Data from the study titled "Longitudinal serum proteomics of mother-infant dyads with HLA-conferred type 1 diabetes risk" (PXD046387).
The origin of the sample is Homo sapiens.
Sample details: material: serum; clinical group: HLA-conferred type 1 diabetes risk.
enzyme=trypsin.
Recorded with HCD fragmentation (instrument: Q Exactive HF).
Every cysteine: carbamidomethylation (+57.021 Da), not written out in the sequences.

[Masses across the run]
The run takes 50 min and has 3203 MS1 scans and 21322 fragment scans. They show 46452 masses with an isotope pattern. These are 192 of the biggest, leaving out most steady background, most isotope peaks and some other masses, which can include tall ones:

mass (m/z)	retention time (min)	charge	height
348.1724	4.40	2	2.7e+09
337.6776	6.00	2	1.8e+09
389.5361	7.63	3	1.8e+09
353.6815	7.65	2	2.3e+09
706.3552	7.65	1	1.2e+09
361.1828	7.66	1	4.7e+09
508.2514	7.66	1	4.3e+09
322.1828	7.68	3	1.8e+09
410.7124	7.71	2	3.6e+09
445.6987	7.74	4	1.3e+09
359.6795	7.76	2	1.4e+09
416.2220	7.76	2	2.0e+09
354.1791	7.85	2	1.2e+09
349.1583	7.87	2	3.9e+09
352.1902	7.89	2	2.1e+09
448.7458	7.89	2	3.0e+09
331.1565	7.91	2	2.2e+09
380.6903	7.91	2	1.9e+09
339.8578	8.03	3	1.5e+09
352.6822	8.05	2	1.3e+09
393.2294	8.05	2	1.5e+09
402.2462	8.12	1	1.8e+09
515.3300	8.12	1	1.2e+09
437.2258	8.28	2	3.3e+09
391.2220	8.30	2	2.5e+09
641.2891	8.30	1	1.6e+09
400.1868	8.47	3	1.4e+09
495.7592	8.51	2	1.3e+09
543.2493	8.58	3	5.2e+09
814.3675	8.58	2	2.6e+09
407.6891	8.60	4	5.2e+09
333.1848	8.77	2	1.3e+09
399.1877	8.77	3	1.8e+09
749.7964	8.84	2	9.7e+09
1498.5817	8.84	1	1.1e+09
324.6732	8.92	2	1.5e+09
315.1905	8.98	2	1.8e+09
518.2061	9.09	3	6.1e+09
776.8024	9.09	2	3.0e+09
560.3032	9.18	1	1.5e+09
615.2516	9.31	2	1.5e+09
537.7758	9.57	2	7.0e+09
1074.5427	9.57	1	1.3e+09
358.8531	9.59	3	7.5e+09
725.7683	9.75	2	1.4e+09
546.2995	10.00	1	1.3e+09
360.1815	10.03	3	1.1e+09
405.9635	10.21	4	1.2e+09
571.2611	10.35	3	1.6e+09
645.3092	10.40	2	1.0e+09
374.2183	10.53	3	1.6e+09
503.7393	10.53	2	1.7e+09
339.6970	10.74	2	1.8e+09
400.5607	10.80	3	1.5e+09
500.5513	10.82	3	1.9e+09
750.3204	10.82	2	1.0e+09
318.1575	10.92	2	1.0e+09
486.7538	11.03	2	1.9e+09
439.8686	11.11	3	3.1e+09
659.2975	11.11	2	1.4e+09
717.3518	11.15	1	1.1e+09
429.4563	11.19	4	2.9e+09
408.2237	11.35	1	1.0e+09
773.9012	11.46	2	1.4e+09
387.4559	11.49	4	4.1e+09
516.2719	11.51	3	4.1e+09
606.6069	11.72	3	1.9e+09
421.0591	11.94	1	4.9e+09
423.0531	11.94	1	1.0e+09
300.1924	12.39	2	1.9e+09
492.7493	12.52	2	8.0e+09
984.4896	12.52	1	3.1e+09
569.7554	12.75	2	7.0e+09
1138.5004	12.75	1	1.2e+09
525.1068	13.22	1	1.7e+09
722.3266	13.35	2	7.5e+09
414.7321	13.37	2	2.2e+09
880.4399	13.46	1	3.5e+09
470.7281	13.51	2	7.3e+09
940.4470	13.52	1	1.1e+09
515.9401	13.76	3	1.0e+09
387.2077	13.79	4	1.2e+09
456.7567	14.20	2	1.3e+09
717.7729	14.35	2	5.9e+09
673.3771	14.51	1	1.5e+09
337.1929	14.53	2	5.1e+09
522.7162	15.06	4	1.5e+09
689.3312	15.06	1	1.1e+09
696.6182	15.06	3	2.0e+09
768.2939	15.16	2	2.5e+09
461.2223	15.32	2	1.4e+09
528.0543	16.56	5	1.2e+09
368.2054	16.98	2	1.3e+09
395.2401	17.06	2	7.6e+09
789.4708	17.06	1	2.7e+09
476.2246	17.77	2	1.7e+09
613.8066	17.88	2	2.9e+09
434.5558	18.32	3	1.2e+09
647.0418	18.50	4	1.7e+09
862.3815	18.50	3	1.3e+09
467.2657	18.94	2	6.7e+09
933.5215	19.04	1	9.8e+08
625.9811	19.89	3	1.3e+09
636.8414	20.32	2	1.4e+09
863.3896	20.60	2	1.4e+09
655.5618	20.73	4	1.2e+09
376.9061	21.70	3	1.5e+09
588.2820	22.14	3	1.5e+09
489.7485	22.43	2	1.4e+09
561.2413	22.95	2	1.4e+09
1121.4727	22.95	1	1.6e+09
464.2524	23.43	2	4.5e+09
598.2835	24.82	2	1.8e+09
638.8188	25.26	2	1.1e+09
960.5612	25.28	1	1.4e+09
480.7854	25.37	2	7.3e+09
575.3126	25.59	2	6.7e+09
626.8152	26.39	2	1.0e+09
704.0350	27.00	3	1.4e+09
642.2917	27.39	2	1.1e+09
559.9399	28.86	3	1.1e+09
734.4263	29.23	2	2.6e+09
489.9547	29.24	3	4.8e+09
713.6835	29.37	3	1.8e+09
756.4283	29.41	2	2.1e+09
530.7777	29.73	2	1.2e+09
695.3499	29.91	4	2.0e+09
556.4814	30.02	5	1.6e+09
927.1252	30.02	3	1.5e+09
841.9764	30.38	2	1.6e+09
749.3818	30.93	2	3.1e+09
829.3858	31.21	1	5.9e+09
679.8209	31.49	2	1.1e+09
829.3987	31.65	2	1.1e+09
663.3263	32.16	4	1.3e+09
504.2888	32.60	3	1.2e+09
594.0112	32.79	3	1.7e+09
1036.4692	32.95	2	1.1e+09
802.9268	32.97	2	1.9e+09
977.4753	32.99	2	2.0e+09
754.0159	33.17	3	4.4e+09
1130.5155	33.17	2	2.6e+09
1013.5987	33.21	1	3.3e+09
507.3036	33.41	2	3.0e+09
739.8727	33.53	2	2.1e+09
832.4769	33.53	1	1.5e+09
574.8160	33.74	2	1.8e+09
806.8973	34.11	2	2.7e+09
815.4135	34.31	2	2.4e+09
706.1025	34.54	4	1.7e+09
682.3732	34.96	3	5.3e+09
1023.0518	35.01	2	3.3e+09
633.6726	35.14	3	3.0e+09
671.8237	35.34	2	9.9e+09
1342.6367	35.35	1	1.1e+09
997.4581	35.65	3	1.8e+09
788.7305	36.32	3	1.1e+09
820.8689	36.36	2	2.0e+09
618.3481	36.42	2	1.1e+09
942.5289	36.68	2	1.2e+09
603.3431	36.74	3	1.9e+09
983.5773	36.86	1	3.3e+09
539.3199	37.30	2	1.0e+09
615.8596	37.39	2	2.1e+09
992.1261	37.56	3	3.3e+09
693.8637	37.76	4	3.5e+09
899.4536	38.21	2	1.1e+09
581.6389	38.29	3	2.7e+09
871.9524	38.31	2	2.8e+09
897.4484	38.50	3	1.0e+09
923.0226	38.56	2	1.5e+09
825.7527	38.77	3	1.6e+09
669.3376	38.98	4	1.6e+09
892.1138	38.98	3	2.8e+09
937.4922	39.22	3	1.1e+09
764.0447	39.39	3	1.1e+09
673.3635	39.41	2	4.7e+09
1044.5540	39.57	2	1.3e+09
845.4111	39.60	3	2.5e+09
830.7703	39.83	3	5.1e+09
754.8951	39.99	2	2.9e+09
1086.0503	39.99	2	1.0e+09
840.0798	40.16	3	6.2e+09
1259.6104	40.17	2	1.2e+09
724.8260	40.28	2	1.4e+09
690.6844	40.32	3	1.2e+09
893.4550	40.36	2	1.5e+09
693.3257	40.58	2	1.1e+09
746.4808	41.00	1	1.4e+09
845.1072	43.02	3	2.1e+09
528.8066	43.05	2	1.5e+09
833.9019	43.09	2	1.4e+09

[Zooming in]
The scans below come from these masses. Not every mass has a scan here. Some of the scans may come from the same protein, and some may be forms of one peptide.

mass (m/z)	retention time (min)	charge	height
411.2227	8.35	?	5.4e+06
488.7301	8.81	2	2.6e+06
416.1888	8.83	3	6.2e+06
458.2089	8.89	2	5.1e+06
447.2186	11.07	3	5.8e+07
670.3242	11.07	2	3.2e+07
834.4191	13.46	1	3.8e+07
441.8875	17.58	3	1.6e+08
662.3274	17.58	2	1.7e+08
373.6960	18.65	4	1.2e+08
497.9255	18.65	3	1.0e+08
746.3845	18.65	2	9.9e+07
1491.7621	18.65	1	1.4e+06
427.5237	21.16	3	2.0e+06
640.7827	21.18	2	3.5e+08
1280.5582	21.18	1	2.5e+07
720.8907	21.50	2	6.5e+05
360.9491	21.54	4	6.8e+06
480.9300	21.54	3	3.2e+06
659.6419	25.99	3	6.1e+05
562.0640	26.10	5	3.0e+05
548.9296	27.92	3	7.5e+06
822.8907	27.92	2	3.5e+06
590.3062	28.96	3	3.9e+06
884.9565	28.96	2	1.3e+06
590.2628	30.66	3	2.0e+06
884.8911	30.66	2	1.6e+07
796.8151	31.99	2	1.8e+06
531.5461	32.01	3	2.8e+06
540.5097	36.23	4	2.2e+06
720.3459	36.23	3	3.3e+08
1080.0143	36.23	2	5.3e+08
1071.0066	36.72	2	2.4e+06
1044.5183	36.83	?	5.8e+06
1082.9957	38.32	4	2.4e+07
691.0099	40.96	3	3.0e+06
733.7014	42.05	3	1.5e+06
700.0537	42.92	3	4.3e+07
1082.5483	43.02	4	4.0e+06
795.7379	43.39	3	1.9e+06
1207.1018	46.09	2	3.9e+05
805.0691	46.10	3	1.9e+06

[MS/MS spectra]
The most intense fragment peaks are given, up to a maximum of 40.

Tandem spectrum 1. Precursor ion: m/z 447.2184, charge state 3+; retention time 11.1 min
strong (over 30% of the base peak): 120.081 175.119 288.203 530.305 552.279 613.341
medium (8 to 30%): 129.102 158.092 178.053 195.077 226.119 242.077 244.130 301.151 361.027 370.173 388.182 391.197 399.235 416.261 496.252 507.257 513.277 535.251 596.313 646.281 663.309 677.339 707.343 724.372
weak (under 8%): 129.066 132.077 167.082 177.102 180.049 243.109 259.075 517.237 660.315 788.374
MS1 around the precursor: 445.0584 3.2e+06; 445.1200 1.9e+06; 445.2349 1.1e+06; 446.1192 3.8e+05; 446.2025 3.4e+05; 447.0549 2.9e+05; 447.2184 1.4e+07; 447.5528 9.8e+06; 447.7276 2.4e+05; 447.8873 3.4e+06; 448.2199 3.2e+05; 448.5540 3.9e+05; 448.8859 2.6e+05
Proposed peptide: KDSGFQM(ox)NQLR, near certain, 99%
Source protein: Serotransferrin (TF, P02787)
Fragment annotation: {"120.081": "immonium F", "158.092": "y1-NH3+", "175.119": "y1+", "226.119": "b2-H2O+", "243.109": "int. NQ", "244.130": "b2+", "288.203": "y2+", "370.173": "b4-H2O+", "388.182": "b4+", "399.235": "y3-NH3+", "416.261": "y3+", "507.257": "a5+", "513.277": "y4-NH3+", "517.237": "b5-H2O+", "530.305": "y4+", "535.251": "b5+", "613.341": "y5-CH4SO+", "646.281": "b6-NH3+", "660.315": "y5-NH3+", "663.309": "b6+", "677.339": "y5+", "788.374": "y6-NH3+"}

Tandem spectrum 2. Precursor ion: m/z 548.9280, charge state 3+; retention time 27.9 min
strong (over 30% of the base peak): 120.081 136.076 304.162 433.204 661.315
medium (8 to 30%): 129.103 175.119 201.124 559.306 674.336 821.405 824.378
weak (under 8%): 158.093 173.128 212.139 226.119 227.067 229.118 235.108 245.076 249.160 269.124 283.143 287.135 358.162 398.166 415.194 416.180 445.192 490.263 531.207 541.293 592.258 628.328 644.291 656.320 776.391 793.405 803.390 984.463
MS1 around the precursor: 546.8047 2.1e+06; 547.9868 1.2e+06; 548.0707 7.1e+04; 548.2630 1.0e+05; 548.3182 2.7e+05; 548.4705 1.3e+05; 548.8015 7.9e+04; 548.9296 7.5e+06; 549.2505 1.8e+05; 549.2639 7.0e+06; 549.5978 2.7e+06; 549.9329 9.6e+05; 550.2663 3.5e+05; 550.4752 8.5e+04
Proposed peptide: KTSLEDFYLDEER, near certain, 99%
Source protein: Pigment epithelium-derived factor (SERPINF1, P36955)
Fragment annotation: {"120.081": "immonium F", "136.076": "immonium Y", "158.093": "y1-NH3+", "173.128": "int. SL-CO", "175.119": "y1+", "201.124": "int. SL", "212.139": "b2-H2O+", "227.067": "int. ED-H2O", "229.118": "int. LD", "245.076": "int. ED", "287.135": "y2-NH3+", "304.162": "y2+", "358.162": "int. LED", "415.194": "y3-H2O+", "416.180": "y3-NH3+", "433.204": "y3+", "445.192": "int. SLED", "531.207": "y4-NH3+", "541.293": "b5-H2O+", "559.306": "b5+", "644.291": "y5-NH3+", "656.320": "b6-H2O+", "661.315": "y5+", "674.336": "b6+", "793.405": "a7+", "803.390": "b7-H2O+", "821.405": "b7+", "824.378": "y6+", "984.463": "b8+"}

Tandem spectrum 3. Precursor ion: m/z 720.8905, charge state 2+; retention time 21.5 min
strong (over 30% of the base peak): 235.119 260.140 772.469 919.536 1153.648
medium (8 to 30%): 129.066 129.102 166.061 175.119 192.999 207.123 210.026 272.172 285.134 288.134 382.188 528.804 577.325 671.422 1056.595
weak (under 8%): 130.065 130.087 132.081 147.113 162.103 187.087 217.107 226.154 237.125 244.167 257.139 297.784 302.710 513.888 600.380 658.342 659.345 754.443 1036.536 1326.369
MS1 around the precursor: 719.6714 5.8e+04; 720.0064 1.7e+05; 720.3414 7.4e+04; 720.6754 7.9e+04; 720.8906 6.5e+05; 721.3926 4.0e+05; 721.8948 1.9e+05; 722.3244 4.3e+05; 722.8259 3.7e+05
Proposed peptide: TWPHFTATVKPR, near certain, 99%
Source protein: N-acetylmuramoyl-L-alanine amidase (PGLYRP2, Q96PD5)
Fragment annotation: {"175.119": "y1+", "207.123": "int. PH-CO", "226.154": "int. KP", "235.119": "int. PH", "257.139": "int. HF-CO", "260.140": "a2+", "272.172": "y2+", "285.134": "int. HF", "288.134": "b2+", "382.188": "int. PHF", "528.804": "y9++", "577.325": "y10++", "600.380": "y5+", "671.422": "y6+", "772.469": "y7+", "919.536": "y8+", "1056.595": "y9+", "1153.648": "y10+"}

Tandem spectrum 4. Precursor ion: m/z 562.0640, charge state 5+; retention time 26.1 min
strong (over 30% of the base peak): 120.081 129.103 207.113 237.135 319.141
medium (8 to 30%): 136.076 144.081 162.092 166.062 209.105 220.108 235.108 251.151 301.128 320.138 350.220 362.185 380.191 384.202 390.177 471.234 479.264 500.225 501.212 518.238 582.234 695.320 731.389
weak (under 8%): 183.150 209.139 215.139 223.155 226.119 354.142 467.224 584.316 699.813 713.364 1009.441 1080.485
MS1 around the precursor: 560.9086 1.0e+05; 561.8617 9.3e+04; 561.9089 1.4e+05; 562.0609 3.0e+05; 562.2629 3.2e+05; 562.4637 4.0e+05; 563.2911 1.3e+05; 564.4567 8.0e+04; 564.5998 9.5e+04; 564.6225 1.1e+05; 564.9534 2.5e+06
Proposed peptide: no reliable match

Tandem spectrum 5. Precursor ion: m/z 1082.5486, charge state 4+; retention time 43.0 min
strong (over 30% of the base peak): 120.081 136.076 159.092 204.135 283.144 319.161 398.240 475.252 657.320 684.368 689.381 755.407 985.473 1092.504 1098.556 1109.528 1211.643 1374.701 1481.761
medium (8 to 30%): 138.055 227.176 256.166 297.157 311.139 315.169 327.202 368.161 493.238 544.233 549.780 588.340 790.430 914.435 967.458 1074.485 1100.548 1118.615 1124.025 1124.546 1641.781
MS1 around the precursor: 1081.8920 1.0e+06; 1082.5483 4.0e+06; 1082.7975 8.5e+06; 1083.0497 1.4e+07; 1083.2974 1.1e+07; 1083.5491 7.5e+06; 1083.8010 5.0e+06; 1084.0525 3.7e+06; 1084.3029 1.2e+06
Proposed peptide: MFHQIWAALLYFYGIILNSIYQCPEHSQLTTLGVDGK, very likely, 90%
Source protein: Apolipoprotein M (APOM, O95445)
Fragment annotation: {"120.081": "immonium F", "136.076": "immonium Y", "159.092": "immonium W", "204.135": "y2+", "227.176": "int. LL", "256.166": "int. AAL", "283.144": "int. YF-CO", "297.157": "int. LNS-H2O", "311.139": "int. YF", "315.169": "int. LNS", "319.161": "y3+", "368.161": "int. FYG", "475.252": "y5+", "493.238": "b8++", "544.233": "b4+", "549.780": "b9++", "588.340": "y6+", "657.320": "b5+", "689.381": "y7+", "790.430": "y8+", "914.435": "b7+", "967.458": "b8-H2O+", "985.473": "b8+", "1098.556": "b9+", "1118.615": "y11+", "1124.025": "y20++", "1211.643": "b10+", "1374.701": "b11+", "1481.761": "y14+", "1641.781": "y15+"}

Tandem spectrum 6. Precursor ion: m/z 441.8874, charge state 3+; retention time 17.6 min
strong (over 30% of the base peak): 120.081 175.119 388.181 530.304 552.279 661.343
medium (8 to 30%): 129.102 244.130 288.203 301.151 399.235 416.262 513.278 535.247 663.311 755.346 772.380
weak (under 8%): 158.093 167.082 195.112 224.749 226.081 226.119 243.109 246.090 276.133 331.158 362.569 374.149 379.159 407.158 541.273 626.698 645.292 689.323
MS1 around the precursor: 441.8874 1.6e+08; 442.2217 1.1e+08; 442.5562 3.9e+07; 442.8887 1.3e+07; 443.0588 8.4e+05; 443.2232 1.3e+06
Compared with scan 1, the neutral mass is about 15.99 Da lighter. Recurring here: scan 1's b2+, b4+, b5+, b6+, y1+, y2+, y3+ and y4+. Moved by the same mass: that scan's y5+ to 661.343.
Proposed peptide: KDSGFQMNQLR, near certain, 99%
Source protein: Serotransferrin (TF, P02787)
Fragment annotation: {"120.081": "immonium F", "158.093": "y1-NH3+", "175.119": "y1+", "226.119": "b2-H2O+", "243.109": "int. NQ", "244.130": "b2+", "246.090": "int. MN", "276.133": "int. FQ", "288.203": "y2+", "331.158": "b3+", "374.149": "int. QMN", "388.181": "b4+", "399.235": "y3-NH3+", "407.158": "int. DSGF", "416.262": "y3+", "513.278": "y4-NH3+", "530.304": "y4+", "535.247": "b5+", "645.292": "b6-H2O+", "661.343": "y5+", "663.311": "b6+", "772.380": "y6-NH3+"}

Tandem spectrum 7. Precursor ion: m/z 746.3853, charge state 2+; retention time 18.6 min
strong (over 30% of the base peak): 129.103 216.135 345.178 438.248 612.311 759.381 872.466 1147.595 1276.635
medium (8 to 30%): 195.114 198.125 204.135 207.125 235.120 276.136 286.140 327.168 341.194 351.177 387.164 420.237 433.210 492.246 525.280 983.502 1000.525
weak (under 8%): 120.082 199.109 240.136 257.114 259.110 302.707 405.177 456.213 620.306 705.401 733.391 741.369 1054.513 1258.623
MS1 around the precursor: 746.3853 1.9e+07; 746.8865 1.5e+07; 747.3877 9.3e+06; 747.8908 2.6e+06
Proposed peptide: SKEFQLFSSPHGK, near certain, 99%
Source protein: Serotransferrin (TF, P02787)
Fragment annotation: {"120.082": "immonium F", "129.103": "y1-H2O+", "198.125": "b2-H2O+", "199.109": "b2-NH3+", "204.135": "y2+", "207.125": "int. PH-CO", "216.135": "b2+", "235.120": "int. PH", "276.136": "int. FQ", "327.168": "b3-H2O+", "341.194": "y3+", "345.178": "b3+", "405.177": "int. EFQ", "420.237": "y4-H2O+", "438.248": "y4+", "492.246": "b4+", "525.280": "y5+", "612.311": "y6+", "620.306": "b5+", "733.391": "b6+", "741.369": "y7-H2O+", "759.381": "y7+", "872.466": "y8+", "983.502": "y9-NH3+", "1000.525": "y9+", "1147.595": "y10+", "1258.623": "y11-H2O+", "1276.635": "y11+"}

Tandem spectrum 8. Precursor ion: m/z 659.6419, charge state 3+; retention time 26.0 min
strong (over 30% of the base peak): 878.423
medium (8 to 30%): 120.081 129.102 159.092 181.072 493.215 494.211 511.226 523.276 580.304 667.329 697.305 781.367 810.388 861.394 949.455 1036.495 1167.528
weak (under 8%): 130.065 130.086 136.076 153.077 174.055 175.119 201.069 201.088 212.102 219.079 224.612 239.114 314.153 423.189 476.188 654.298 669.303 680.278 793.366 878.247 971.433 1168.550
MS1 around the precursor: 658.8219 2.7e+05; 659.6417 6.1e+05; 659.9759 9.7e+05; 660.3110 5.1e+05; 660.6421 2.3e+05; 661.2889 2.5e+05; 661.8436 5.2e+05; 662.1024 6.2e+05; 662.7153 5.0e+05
Proposed peptide: (carb)-HTASAWLMSAPNSGPHNR, likely, 80%
Source protein: N-acetylmuramoyl-L-alanine amidase (PGLYRP2, Q96PD5), if the peptide is right
Fragment annotation: {"153.077": "a1+", "159.092": "immonium W", "175.119": "y1+", "181.072": "b1+", "201.069": "int. MS-H2O", "212.102": "int. PN", "219.079": "int. MS", "493.215": "b5-H2O+", "511.226": "b5+", "523.276": "y4+", "580.304": "y5+", "667.329": "y6+", "697.305": "b6+", "781.367": "y7+", "810.388": "b7+", "861.394": "y8-NH3+", "878.423": "y8+", "949.455": "y9+", "1036.495": "y10+", "1167.528": "y11+"}

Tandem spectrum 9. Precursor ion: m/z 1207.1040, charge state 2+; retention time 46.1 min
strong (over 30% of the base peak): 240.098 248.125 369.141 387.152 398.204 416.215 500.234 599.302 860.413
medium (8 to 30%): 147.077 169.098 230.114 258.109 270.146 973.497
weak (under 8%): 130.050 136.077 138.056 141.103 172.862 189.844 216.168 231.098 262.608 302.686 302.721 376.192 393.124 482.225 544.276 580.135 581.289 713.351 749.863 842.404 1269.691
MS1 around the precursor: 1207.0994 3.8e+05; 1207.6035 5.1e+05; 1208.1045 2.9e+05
Proposed peptide: (fo)-AGTELVNFLSYFVELGTQPATQ, very likely, 90%
Source protein: Apolipoprotein A-II (APOA2, P02652)
Fragment annotation: {"130.050": "y1-NH3+", "136.077": "immonium Y", "141.103": "int. PA-CO", "147.077": "y1+", "169.098": "int. PA", "230.114": "a3+", "231.098": "y2-NH3+", "240.098": "b3-H2O+", "248.125": "y2+", "258.109": "b3+", "270.146": "int. PAT", "369.141": "b4-H2O+", "387.152": "b4+", "398.204": "y4-H2O+", "416.215": "y4+", "482.225": "b5-H2O+", "500.234": "b5+", "544.276": "y5+", "581.289": "b6-H2O+", "599.302": "b6+", "713.351": "b7+", "842.404": "b8-H2O+", "860.413": "b8+", "973.497": "b9+"}

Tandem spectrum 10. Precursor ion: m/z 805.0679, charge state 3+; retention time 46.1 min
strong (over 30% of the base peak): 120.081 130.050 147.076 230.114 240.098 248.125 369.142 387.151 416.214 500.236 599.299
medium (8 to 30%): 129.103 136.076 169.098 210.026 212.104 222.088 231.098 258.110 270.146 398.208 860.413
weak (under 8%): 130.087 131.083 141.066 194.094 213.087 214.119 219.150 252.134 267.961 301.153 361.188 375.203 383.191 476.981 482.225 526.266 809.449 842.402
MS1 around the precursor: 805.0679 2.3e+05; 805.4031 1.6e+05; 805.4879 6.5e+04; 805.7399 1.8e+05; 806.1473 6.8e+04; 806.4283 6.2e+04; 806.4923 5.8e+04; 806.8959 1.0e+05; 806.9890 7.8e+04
Proposed peptide: (fo)-AGTELVNFLSYFVELGTQPATQ, toss-up, 40%
Source protein: Apolipoprotein A-II (APOA2, P02652), if the peptide is right
Fragment annotation: {"120.081": "immonium F", "130.050": "y1-NH3+", "136.076": "immonium Y", "147.076": "y1+", "169.098": "int. PA", "214.119": "int. VN", "230.114": "a3+", "231.098": "y2-NH3+", "240.098": "b3-H2O+", "248.125": "y2+", "252.134": "int. PAT-H2O", "258.110": "b3+", "270.146": "int. PAT", "301.153": "y3-H2O+", "361.188": "int. VNF", "369.142": "b4-H2O+", "375.203": "int. NFL", "387.151": "b4+", "416.214": "y4+", "482.225": "b5-H2O+", "500.236": "b5+", "526.266": "y5-H2O+", "599.299": "b6+", "842.402": "b8-H2O+", "860.413": "b8+"}

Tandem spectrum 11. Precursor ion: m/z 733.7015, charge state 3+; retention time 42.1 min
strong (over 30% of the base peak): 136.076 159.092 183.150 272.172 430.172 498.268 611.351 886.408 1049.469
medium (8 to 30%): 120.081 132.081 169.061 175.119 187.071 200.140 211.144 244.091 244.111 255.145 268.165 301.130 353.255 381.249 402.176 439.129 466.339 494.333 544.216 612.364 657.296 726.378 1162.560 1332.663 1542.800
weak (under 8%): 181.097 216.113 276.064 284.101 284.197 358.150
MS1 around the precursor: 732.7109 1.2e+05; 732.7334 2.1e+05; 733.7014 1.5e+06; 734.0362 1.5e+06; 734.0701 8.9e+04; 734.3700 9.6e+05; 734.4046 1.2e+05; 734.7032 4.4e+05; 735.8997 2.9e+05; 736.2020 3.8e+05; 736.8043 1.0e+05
Proposed peptide: (fo)-SAGWNIPIGLLYCDLPEPR, likely, 75% / S(fo)AGWNIPIGLLYCDLPEPR, long shot, 15%
The doubt is over which residue is modified.
Source protein: Serotransferrin (TF, P02787)
Fragment annotation for the leading candidate: {"136.076": "immonium Y", "159.092": "immonium W", "169.061": "b2-H2O+", "175.119": "y1+", "183.150": "int. IP-CO", "187.071": "b2+", "211.144": "int. IP", "244.091": "b3+", "255.145": "y2-NH3+", "268.165": "int. PIG", "272.172": "y2+", "276.064": "int. CD", "284.197": "int. IGL", "301.130": "int. WN", "358.150": "int. GWN", "381.249": "int. IPIG", "402.176": "a4+", "430.172": "b4+", "439.129": "int. YCD", "494.333": "int. PIGLL", "498.268": "y4+", "544.216": "b5+", "611.351": "y5+", "657.296": "b6+", "726.378": "y6+", "886.408": "y7+", "1049.469": "y8+", "1162.560": "y9+", "1332.663": "y11+", "1542.800": "y13+"}

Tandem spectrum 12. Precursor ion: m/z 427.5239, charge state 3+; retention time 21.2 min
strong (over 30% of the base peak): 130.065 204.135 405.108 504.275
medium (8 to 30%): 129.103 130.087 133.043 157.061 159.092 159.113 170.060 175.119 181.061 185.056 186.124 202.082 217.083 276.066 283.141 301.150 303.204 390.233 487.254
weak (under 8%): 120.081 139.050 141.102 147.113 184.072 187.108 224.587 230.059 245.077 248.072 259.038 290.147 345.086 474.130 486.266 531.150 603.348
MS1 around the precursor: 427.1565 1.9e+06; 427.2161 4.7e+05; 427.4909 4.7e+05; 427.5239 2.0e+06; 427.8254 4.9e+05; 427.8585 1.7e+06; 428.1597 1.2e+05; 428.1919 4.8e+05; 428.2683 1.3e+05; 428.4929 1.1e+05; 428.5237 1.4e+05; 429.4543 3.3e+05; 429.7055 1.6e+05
Proposed peptide: CDEWSVNSVGK, near certain, 99%
Source protein: Serotransferrin (TF, P02787)
Fragment annotation: {"129.103": "y1-H2O+", "130.087": "y1-NH3+", "133.043": "a1+", "147.113": "y1+", "159.092": "immonium W", "184.072": "int. NS-H2O", "186.124": "y2-H2O+", "187.108": "y2-NH3+", "202.082": "int. NS", "204.135": "y2+", "217.083": "int. DE-CO", "245.077": "int. DE", "248.072": "a2+", "276.066": "b2+", "283.141": "int. SVN-H2O", "301.150": "int. SVN", "303.204": "y3+", "390.233": "y4+", "405.108": "b3+", "486.266": "y5-H2O+", "487.254": "y5-NH3+", "504.275": "y5+", "603.348": "y6+"}

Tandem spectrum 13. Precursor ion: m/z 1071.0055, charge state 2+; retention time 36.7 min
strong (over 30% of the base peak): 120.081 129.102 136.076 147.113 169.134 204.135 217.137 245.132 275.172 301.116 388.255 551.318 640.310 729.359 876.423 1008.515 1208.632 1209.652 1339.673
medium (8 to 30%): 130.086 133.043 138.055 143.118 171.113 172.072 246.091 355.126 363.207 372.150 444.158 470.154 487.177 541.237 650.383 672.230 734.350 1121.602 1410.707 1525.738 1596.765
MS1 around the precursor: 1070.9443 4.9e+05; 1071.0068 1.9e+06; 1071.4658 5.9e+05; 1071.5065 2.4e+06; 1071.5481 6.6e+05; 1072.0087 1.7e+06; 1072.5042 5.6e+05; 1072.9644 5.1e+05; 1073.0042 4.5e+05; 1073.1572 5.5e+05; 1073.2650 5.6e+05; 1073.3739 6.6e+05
Proposed peptide: IMNGEADAMSLD(-h2o)GGFVYIAGK, very likely, 85%
Source protein: Serotransferrin (TF, P02787)
Fragment annotation: {"120.081": "immonium F", "129.102": "y1-H2O+", "130.086": "y1-NH3+", "136.076": "immonium Y", "147.113": "y1+", "172.072": "int. NG", "204.135": "y2+", "217.137": "a2+", "245.132": "b2+", "246.091": "int. MN", "275.172": "y3+", "301.116": "int. NGE", "372.150": "int. NGEA", "388.255": "y4+", "551.318": "y5+", "650.383": "y6+", "1008.515": "y10+", "1121.602": "y11+", "1208.632": "y12+", "1339.673": "y13+", "1410.707": "y14+", "1525.738": "y15+", "1596.765": "y16+"}

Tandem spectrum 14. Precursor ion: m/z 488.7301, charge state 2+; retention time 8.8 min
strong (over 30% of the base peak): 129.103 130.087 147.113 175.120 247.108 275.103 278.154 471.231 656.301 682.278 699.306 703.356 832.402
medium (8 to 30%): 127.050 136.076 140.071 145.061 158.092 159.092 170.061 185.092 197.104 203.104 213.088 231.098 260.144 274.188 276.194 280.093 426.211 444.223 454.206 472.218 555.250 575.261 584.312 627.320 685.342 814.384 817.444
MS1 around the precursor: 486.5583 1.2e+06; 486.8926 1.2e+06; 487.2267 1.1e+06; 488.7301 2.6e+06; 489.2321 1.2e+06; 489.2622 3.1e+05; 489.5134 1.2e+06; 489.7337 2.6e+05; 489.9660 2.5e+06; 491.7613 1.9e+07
Proposed peptide: (carb)-TEGRPDMK, very likely, 90%
Source protein: Apolipoprotein M (APOM, O95445)
Fragment annotation: {"129.103": "y1-H2O+", "130.087": "y1-NH3+", "145.061": "b1+", "147.113": "y1+", "185.092": "int. PD-CO", "213.088": "int. PD", "260.144": "y2-H2O+", "278.154": "y2+", "426.211": "int. GRPD", "472.218": "y4-H2O+", "682.278": "b6-NH3+", "685.342": "y6-H2O+", "699.306": "b6+", "703.356": "y6+", "814.384": "y7-H2O+", "832.402": "y7+"}

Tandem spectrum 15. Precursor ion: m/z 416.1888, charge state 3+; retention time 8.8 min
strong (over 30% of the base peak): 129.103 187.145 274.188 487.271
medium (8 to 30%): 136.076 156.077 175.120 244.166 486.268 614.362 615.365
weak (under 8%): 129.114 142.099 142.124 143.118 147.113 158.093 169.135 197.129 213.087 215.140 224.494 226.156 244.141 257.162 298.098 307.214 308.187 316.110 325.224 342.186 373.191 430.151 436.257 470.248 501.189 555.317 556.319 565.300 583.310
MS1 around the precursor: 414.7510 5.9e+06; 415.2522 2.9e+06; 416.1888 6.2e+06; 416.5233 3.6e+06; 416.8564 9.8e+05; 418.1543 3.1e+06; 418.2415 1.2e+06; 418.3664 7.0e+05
Proposed peptide: KPVEEYANCH, near certain, 99%
Source protein: Serotransferrin (TF, P02787)
Fragment annotation: {"136.076": "immonium Y", "156.077": "y1+", "226.156": "b2+", "298.098": "y2-H2O+", "307.214": "b3-H2O+", "316.110": "y2+", "325.224": "b3+", "430.151": "y3+", "436.257": "b4-H2O+", "501.189": "y4+", "555.317": "a5+", "565.300": "b5-H2O+", "583.310": "b5+"}

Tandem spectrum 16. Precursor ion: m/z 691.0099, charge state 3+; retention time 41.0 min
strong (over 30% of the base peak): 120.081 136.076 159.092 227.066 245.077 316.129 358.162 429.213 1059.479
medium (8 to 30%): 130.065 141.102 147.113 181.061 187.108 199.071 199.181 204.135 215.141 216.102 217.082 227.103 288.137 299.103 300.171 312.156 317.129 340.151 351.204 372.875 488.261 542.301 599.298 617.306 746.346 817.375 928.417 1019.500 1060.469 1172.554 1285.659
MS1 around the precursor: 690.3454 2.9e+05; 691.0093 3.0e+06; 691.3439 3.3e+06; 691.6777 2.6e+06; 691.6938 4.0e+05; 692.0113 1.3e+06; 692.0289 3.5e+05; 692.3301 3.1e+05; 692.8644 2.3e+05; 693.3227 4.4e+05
Proposed peptide: EDLIWELLNQAQ(deam)EHFGK, near certain, 99%
Source protein: Serotransferrin (TF, P02787)
Fragment annotation: {"120.081": "immonium F", "147.113": "y1+", "159.092": "immonium W", "187.108": "y2-NH3+", "204.135": "y2+", "217.082": "a2+", "227.066": "b2-H2O+", "245.077": "b2+", "300.171": "int. IW", "316.129": "int. WE", "340.151": "b3-H2O+", "351.204": "y3+", "358.162": "b3+", "429.213": "int. IWE", "488.261": "y4+", "599.298": "y5-H2O+", "617.306": "y5+", "746.346": "y6+", "817.375": "y7+", "928.417": "y8-NH3+", "1059.479": "y9+", "1172.554": "y10+", "1285.659": "y11+"}

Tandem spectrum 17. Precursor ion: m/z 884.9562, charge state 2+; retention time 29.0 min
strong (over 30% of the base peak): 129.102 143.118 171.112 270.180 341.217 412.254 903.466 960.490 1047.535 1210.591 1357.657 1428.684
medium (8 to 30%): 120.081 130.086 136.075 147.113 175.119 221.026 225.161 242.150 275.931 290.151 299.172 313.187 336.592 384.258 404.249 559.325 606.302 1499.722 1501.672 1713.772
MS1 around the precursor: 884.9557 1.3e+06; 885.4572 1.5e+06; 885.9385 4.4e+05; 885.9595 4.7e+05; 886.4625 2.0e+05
Proposed peptide: GIVAAFYSGPSLSDKEK, near certain, 99%
Source protein: Phosphatidylinositol-glycan-specific phospholipase D (GPLD1, P80108)
Fragment annotation: {"120.081": "immonium F", "129.102": "y1-H2O+", "130.086": "y1-NH3+", "136.075": "immonium Y", "143.118": "a2+", "147.113": "y1+", "171.112": "b2+", "242.150": "int. VAA", "270.180": "b3+", "290.151": "int. AAF", "341.217": "b4+", "384.258": "a5+", "404.249": "y3+", "412.254": "b5+", "559.325": "b6+", "606.302": "y5+", "903.466": "y8+", "960.490": "y9+", "1047.535": "y10+", "1210.591": "y11+", "1357.657": "y12+", "1428.684": "y13+", "1499.722": "y14+"}

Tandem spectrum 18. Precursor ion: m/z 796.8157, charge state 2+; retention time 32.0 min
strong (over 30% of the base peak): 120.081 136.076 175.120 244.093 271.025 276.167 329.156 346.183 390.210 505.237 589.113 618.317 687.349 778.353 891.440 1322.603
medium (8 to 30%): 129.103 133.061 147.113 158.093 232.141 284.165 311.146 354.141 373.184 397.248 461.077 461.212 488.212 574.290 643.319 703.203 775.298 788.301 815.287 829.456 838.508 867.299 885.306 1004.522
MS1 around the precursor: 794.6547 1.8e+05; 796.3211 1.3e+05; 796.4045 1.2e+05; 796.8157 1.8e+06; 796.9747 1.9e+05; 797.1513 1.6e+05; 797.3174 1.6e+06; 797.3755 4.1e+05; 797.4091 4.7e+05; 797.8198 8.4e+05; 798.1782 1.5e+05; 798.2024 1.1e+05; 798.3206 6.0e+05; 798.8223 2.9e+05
Proposed peptide: DQYELLCLDNTR plus an iron(III) ion in place of three protons (+52.911 Da), site not determined, very likely, 90%
Source protein: Serotransferrin (TF, P02787)
Fragment annotation: {"136.076": "immonium Y", "158.093": "y1-NH3+", "175.120": "y1+", "244.093": "b2+", "276.167": "y2+", "373.184": "y3-NH3+", "390.210": "y3+", "488.212": "y4-NH3+", "505.237": "y4+", "589.113": "b4+", "618.317": "y5+", "778.353": "y6+", "788.301": "p-NH3++", "815.287": "b6+", "891.440": "y7+", "1004.522": "y8+"}

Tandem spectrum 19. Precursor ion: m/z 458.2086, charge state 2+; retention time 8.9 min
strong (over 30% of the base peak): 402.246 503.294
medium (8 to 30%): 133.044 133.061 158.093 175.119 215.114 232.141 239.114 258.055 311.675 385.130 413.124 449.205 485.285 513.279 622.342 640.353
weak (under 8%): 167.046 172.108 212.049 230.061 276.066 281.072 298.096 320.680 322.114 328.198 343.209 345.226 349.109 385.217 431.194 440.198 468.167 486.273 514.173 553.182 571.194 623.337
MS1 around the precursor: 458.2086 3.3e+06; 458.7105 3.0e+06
Proposed peptide: (fo)-SCHTGLGR, very likely, 90%
Source protein: Serotransferrin (TF, P02787)
Fragment annotation: {"133.044": "immonium C(cam)", "158.093": "y1-NH3+", "175.119": "y1+", "215.114": "y2-NH3+", "232.141": "y2+", "239.114": "int. HT", "258.055": "b2-H2O+", "276.066": "b2+", "298.096": "int. CH", "311.675": "y6-H2O++", "320.680": "y6++", "328.198": "y3-NH3+", "345.226": "y3+", "385.130": "a3+", "385.217": "y4-NH3+", "402.246": "y4+", "413.124": "b3+", "449.205": "p-H2O++", "485.285": "y5-H2O+", "486.273": "y5-NH3+", "503.294": "y5+", "514.173": "b4+", "553.182": "b5-H2O+", "571.194": "b5+", "622.342": "y6-H2O+", "640.353": "y6+"}

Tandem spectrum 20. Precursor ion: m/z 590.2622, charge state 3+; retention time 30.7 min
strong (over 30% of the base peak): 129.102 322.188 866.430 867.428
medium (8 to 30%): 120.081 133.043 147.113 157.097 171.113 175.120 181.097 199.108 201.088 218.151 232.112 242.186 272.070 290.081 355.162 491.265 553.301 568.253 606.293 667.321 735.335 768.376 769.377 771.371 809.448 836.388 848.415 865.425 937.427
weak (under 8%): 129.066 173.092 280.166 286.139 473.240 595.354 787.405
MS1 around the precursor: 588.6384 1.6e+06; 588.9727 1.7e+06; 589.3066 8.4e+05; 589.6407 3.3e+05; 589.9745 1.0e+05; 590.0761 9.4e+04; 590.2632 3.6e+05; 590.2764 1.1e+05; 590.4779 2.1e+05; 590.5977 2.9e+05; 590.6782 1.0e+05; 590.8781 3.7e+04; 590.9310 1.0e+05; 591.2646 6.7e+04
Proposed peptide: (carb)-IECVSAETTEDCIAK, very likely, 85%
Source protein: Serotransferrin (TF, P02787)
Fragment annotation: {"129.102": "a1+", "133.043": "immonium C(cam)", "147.113": "y1+", "157.097": "b1+", "218.151": "y2+", "286.139": "b2+", "491.265": "y4+", "606.293": "y5+", "735.335": "y6+", "836.388": "y7+", "937.427": "y8+"}

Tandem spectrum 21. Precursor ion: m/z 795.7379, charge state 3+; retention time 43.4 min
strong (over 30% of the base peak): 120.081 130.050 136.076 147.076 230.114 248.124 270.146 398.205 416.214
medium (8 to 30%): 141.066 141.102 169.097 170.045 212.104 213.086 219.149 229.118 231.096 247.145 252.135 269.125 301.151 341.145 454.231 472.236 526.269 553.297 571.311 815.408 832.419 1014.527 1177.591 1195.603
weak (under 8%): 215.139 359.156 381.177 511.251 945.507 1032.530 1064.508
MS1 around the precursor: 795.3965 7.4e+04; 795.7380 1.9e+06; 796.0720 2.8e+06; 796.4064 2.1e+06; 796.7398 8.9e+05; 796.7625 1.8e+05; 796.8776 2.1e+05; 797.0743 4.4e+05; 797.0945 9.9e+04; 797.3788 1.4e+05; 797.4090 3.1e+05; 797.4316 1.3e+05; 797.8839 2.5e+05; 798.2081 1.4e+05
Compared with scan 9, the neutral mass is about 28.00 Da lighter. Shared peaks include scan 9's y1+, y2+ and y4+. Shifted by that mass: scan 9's b3+ to 230.114, b4+ to 359.156, b5+ to 472.236, b6+ to 571.311, b8+ to 832.419.
Proposed peptide: AGTELVNFLSYFVELGTQPATQ, near certain, 99%
Source protein: Apolipoprotein A-II (APOA2, P02652)
Fragment annotation: {"120.081": "immonium F", "130.050": "y1-NH3+", "136.076": "immonium Y", "141.102": "int. PA-CO", "147.076": "y1+", "169.097": "int. PA", "212.104": "b3-H2O+", "219.149": "int. FV-CO", "229.118": "int. VE", "230.114": "b3+", "231.096": "y2-NH3+", "247.145": "int. FV", "248.124": "y2+", "252.135": "int. PAT-H2O", "270.146": "int. PAT", "301.151": "y3-H2O+", "341.145": "b4-H2O+", "359.156": "b4+", "398.205": "y4-H2O+", "416.214": "y4+", "454.231": "b5-H2O+", "472.236": "b5+", "511.251": "int. FLSY", "553.297": "b6-H2O+", "571.311": "b6+", "832.419": "b8+", "945.507": "b9+", "1014.527": "b10-H2O+", "1032.530": "b10+", "1177.591": "b11-H2O+", "1195.603": "b11+"}

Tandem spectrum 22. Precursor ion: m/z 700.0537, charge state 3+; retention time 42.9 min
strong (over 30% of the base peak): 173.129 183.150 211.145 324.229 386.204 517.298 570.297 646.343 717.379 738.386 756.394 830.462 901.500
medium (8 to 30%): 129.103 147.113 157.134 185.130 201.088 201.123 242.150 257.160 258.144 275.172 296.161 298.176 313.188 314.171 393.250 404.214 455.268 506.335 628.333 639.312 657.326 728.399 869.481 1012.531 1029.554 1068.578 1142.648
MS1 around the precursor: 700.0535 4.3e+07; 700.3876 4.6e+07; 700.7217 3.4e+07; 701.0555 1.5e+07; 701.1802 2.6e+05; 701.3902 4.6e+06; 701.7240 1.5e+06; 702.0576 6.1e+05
Proposed peptide: SLPLLMDSVIQALAELEQK, near certain, 99%
Source protein: N-acetylmuramoyl-L-alanine amidase (PGLYRP2, Q96PD5)
Fragment annotation: {"129.103": "y1-H2O+", "147.113": "y1+", "157.134": "int. AL-CO", "173.129": "a2+", "183.150": "int. LP-CO", "185.130": "int. AL", "201.088": "int. AE", "201.123": "b2+", "211.145": "int. LP", "242.150": "int. IQ", "257.160": "y2-H2O+", "258.144": "y2-NH3+", "275.172": "y2+", "296.161": "int. LAE-H2O", "298.176": "b3+", "313.188": "int. IQA", "314.171": "int. LAE", "324.229": "int. LPL", "386.204": "y3-H2O+", "393.250": "b4-H2O+", "404.214": "y3+", "455.268": "int. PLLM", "506.335": "b5-H2O+", "517.298": "y4+", "570.297": "int. PLLMD", "628.333": "y5-H2O+", "646.343": "y5+", "657.326": "int. PLLMDS", "717.379": "y6+", "830.462": "y7+", "901.500": "y8+", "1012.531": "y9-NH3+", "1029.554": "y9+", "1142.648": "y10+"}

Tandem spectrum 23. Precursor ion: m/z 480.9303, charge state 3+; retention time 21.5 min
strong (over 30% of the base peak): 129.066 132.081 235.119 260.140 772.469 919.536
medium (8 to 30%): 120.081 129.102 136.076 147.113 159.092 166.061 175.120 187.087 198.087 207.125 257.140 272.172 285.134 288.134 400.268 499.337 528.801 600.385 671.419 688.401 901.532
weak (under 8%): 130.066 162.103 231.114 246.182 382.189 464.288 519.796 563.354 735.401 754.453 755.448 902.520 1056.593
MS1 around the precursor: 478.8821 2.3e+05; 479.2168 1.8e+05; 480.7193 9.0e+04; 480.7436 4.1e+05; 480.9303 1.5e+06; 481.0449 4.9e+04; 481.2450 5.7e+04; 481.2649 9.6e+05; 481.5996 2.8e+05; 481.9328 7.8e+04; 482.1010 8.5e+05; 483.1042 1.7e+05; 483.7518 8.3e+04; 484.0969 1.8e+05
Same neutral mass as scan 3, in a different charge state and at about the same time. Shared peaks include that scan's y1+, y2+, y5+, y6+, y7+, y8+, y9+ and y9++.
Proposed peptide: TWPHFTATVKPR, near certain, 99%
Source protein: N-acetylmuramoyl-L-alanine amidase (PGLYRP2, Q96PD5)
Fragment annotation: {"120.081": "immonium F", "159.092": "immonium W", "175.120": "y1+", "207.125": "int. PH-CO", "235.119": "int. PH", "257.140": "int. HF-CO", "260.140": "a2+", "272.172": "y2+", "285.134": "int. HF", "288.134": "b2+", "382.189": "int. PHF", "400.268": "y3+", "499.337": "y4+", "519.796": "y9-H2O++", "528.801": "y9++", "600.385": "y5+", "671.419": "y6+", "754.453": "y7-H2O+", "755.448": "y7-NH3+", "772.469": "y7+", "901.532": "y8-H2O+", "902.520": "y8-NH3+", "919.536": "y8+", "1056.593": "y9+"}

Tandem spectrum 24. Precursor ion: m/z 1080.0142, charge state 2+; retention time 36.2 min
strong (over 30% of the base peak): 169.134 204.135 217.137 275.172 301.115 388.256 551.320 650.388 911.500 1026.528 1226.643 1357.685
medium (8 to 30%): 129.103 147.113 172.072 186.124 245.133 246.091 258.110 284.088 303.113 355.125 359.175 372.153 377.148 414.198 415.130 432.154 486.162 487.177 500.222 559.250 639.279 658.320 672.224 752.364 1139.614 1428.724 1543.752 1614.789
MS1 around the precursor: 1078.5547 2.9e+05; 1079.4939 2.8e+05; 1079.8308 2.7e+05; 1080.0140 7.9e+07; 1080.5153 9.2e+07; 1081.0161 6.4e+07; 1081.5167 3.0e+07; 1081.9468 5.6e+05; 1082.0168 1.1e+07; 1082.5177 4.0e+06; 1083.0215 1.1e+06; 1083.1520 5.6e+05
Against scan 13, the neutral mass is about 18.02 Da heavier. Shared peaks include scan 13's b2+, y1+, y2+, y3+, y4+, y5+ and y6+. Shifted by that mass: scan 13's y10+ to 1026.528, y11+ to 1139.614, y12+ to 1226.643, y13+ to 1357.685, y14+ to 1428.724.
Proposed peptide: IMNGEADAMSLDGGFVYIAGK, near certain, 99%
Source protein: Serotransferrin (TF, P02787)
Fragment annotation: {"129.103": "y1-H2O+", "147.113": "y1+", "172.072": "int. NG", "186.124": "y2-H2O+", "204.135": "y2+", "217.137": "a2+", "245.133": "b2+", "246.091": "int. MN", "258.110": "int. GEA", "275.172": "y3+", "301.115": "int. NGE", "303.113": "int. MNG", "359.175": "b3+", "372.153": "int. NGEA", "377.148": "int. DGGF", "388.256": "y4+", "432.154": "int. MNGE", "551.320": "y5+", "650.388": "y6+", "911.500": "y9+", "1026.528": "y10+", "1139.614": "y11+", "1226.643": "y12+", "1357.685": "y13+", "1428.724": "y14+", "1543.752": "y15+", "1614.789": "y16+"}

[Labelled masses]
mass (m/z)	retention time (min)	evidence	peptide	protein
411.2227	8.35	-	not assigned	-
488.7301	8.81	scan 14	(carb)-TEGRPDMK	APOM
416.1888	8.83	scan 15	KPVEEYANCH	TF
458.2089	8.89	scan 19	(fo)-SCHTGLGR	TF
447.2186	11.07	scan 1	KDSGFQM(ox)NQLR	TF
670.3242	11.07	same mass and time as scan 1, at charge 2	KDSGFQM(ox)NQLR	TF
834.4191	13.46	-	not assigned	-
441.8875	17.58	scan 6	KDSGFQMNQLR	TF
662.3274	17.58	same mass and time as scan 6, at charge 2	KDSGFQMNQLR	TF
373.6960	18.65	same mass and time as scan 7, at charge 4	SKEFQLFSSPHGK	TF
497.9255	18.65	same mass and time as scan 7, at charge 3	SKEFQLFSSPHGK	TF
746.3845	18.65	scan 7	SKEFQLFSSPHGK	TF
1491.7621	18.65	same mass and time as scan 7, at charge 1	SKEFQLFSSPHGK	TF
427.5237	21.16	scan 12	CDEWSVNSVGK	TF
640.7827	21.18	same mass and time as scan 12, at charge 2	CDEWSVNSVGK	TF
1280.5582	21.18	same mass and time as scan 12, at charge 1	CDEWSVNSVGK	TF
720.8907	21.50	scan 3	TWPHFTATVKPR	PGLYRP2
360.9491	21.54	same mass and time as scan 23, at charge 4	TWPHFTATVKPR	PGLYRP2
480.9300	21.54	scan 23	TWPHFTATVKPR	PGLYRP2
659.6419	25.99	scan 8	(carb)-HTASAWLMSAPNSGPHNR (uncertain)	PGLYRP2, if the peptide is right
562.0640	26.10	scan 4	not assigned	-
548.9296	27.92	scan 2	KTSLEDFYLDEER	SERPINF1
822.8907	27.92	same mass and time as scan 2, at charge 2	KTSLEDFYLDEER	SERPINF1
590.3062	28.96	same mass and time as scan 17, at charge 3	GIVAAFYSGPSLSDKEK	GPLD1
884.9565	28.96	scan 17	GIVAAFYSGPSLSDKEK	GPLD1
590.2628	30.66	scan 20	(carb)-IECVSAETTEDCIAK	TF
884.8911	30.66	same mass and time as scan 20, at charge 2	(carb)-IECVSAETTEDCIAK	TF
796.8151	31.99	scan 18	DQYELLCLDNTR with an iron(III) ion in place of three protons (+52.911 Da); the site is not settled	TF
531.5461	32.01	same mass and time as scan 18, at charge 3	DQYELLCLDNTR + an iron(III) ion in place of three protons (+52.911 Da) (site open)	TF
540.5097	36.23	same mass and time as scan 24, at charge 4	IMNGEADAMSLDGGFVYIAGK	TF
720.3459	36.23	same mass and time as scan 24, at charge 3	IMNGEADAMSLDGGFVYIAGK	TF
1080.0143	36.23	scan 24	IMNGEADAMSLDGGFVYIAGK	TF
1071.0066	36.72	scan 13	IMNGEADAMSLD(-h2o)GGFVYIAGK	TF
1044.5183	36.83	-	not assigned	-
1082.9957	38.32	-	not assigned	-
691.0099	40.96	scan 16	EDLIWELLNQAQ(deam)EHFGK	TF
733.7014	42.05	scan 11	(fo)-SAGWNIPIGLLYCDLPEPR (site uncertain)	TF
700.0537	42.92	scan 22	SLPLLMDSVIQALAELEQK	PGLYRP2
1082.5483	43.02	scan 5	MFHQIWAALLYFYGIILNSIYQCPEHSQLTTLGVDGK	APOM
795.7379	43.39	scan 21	AGTELVNFLSYFVELGTQPATQ	APOA2
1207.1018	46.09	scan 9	(fo)-AGTELVNFLSYFVELGTQPATQ	APOA2
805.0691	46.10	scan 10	(fo)-AGTELVNFLSYFVELGTQPATQ (only a guess)	APOA2, if the peptide is right

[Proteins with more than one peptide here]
- Scans 1, 6, 7, 11, 12, 13, 15, 16, 18, 19, 20 and 24: 10 peptides of Serotransferrin (TF, P02787). These scans cover residues 122-132, 136-162, 240-251, 279-295, 298-310, 374-420 and 588-597 of its 698 residues.
- Scans 3, 22 and 23: 2 peptides of N-acetylmuramoyl-L-alanine amidase (PGLYRP2, Q96PD5). These scans cover residues 22-40 and 541-552 of its 576 residues. Scan 8 may belong here too.
- Scans 5 and 14: 2 peptides of Apolipoprotein M (APOM, O95445). These scans cover residues 1-37 and 113-120 of its 188 residues.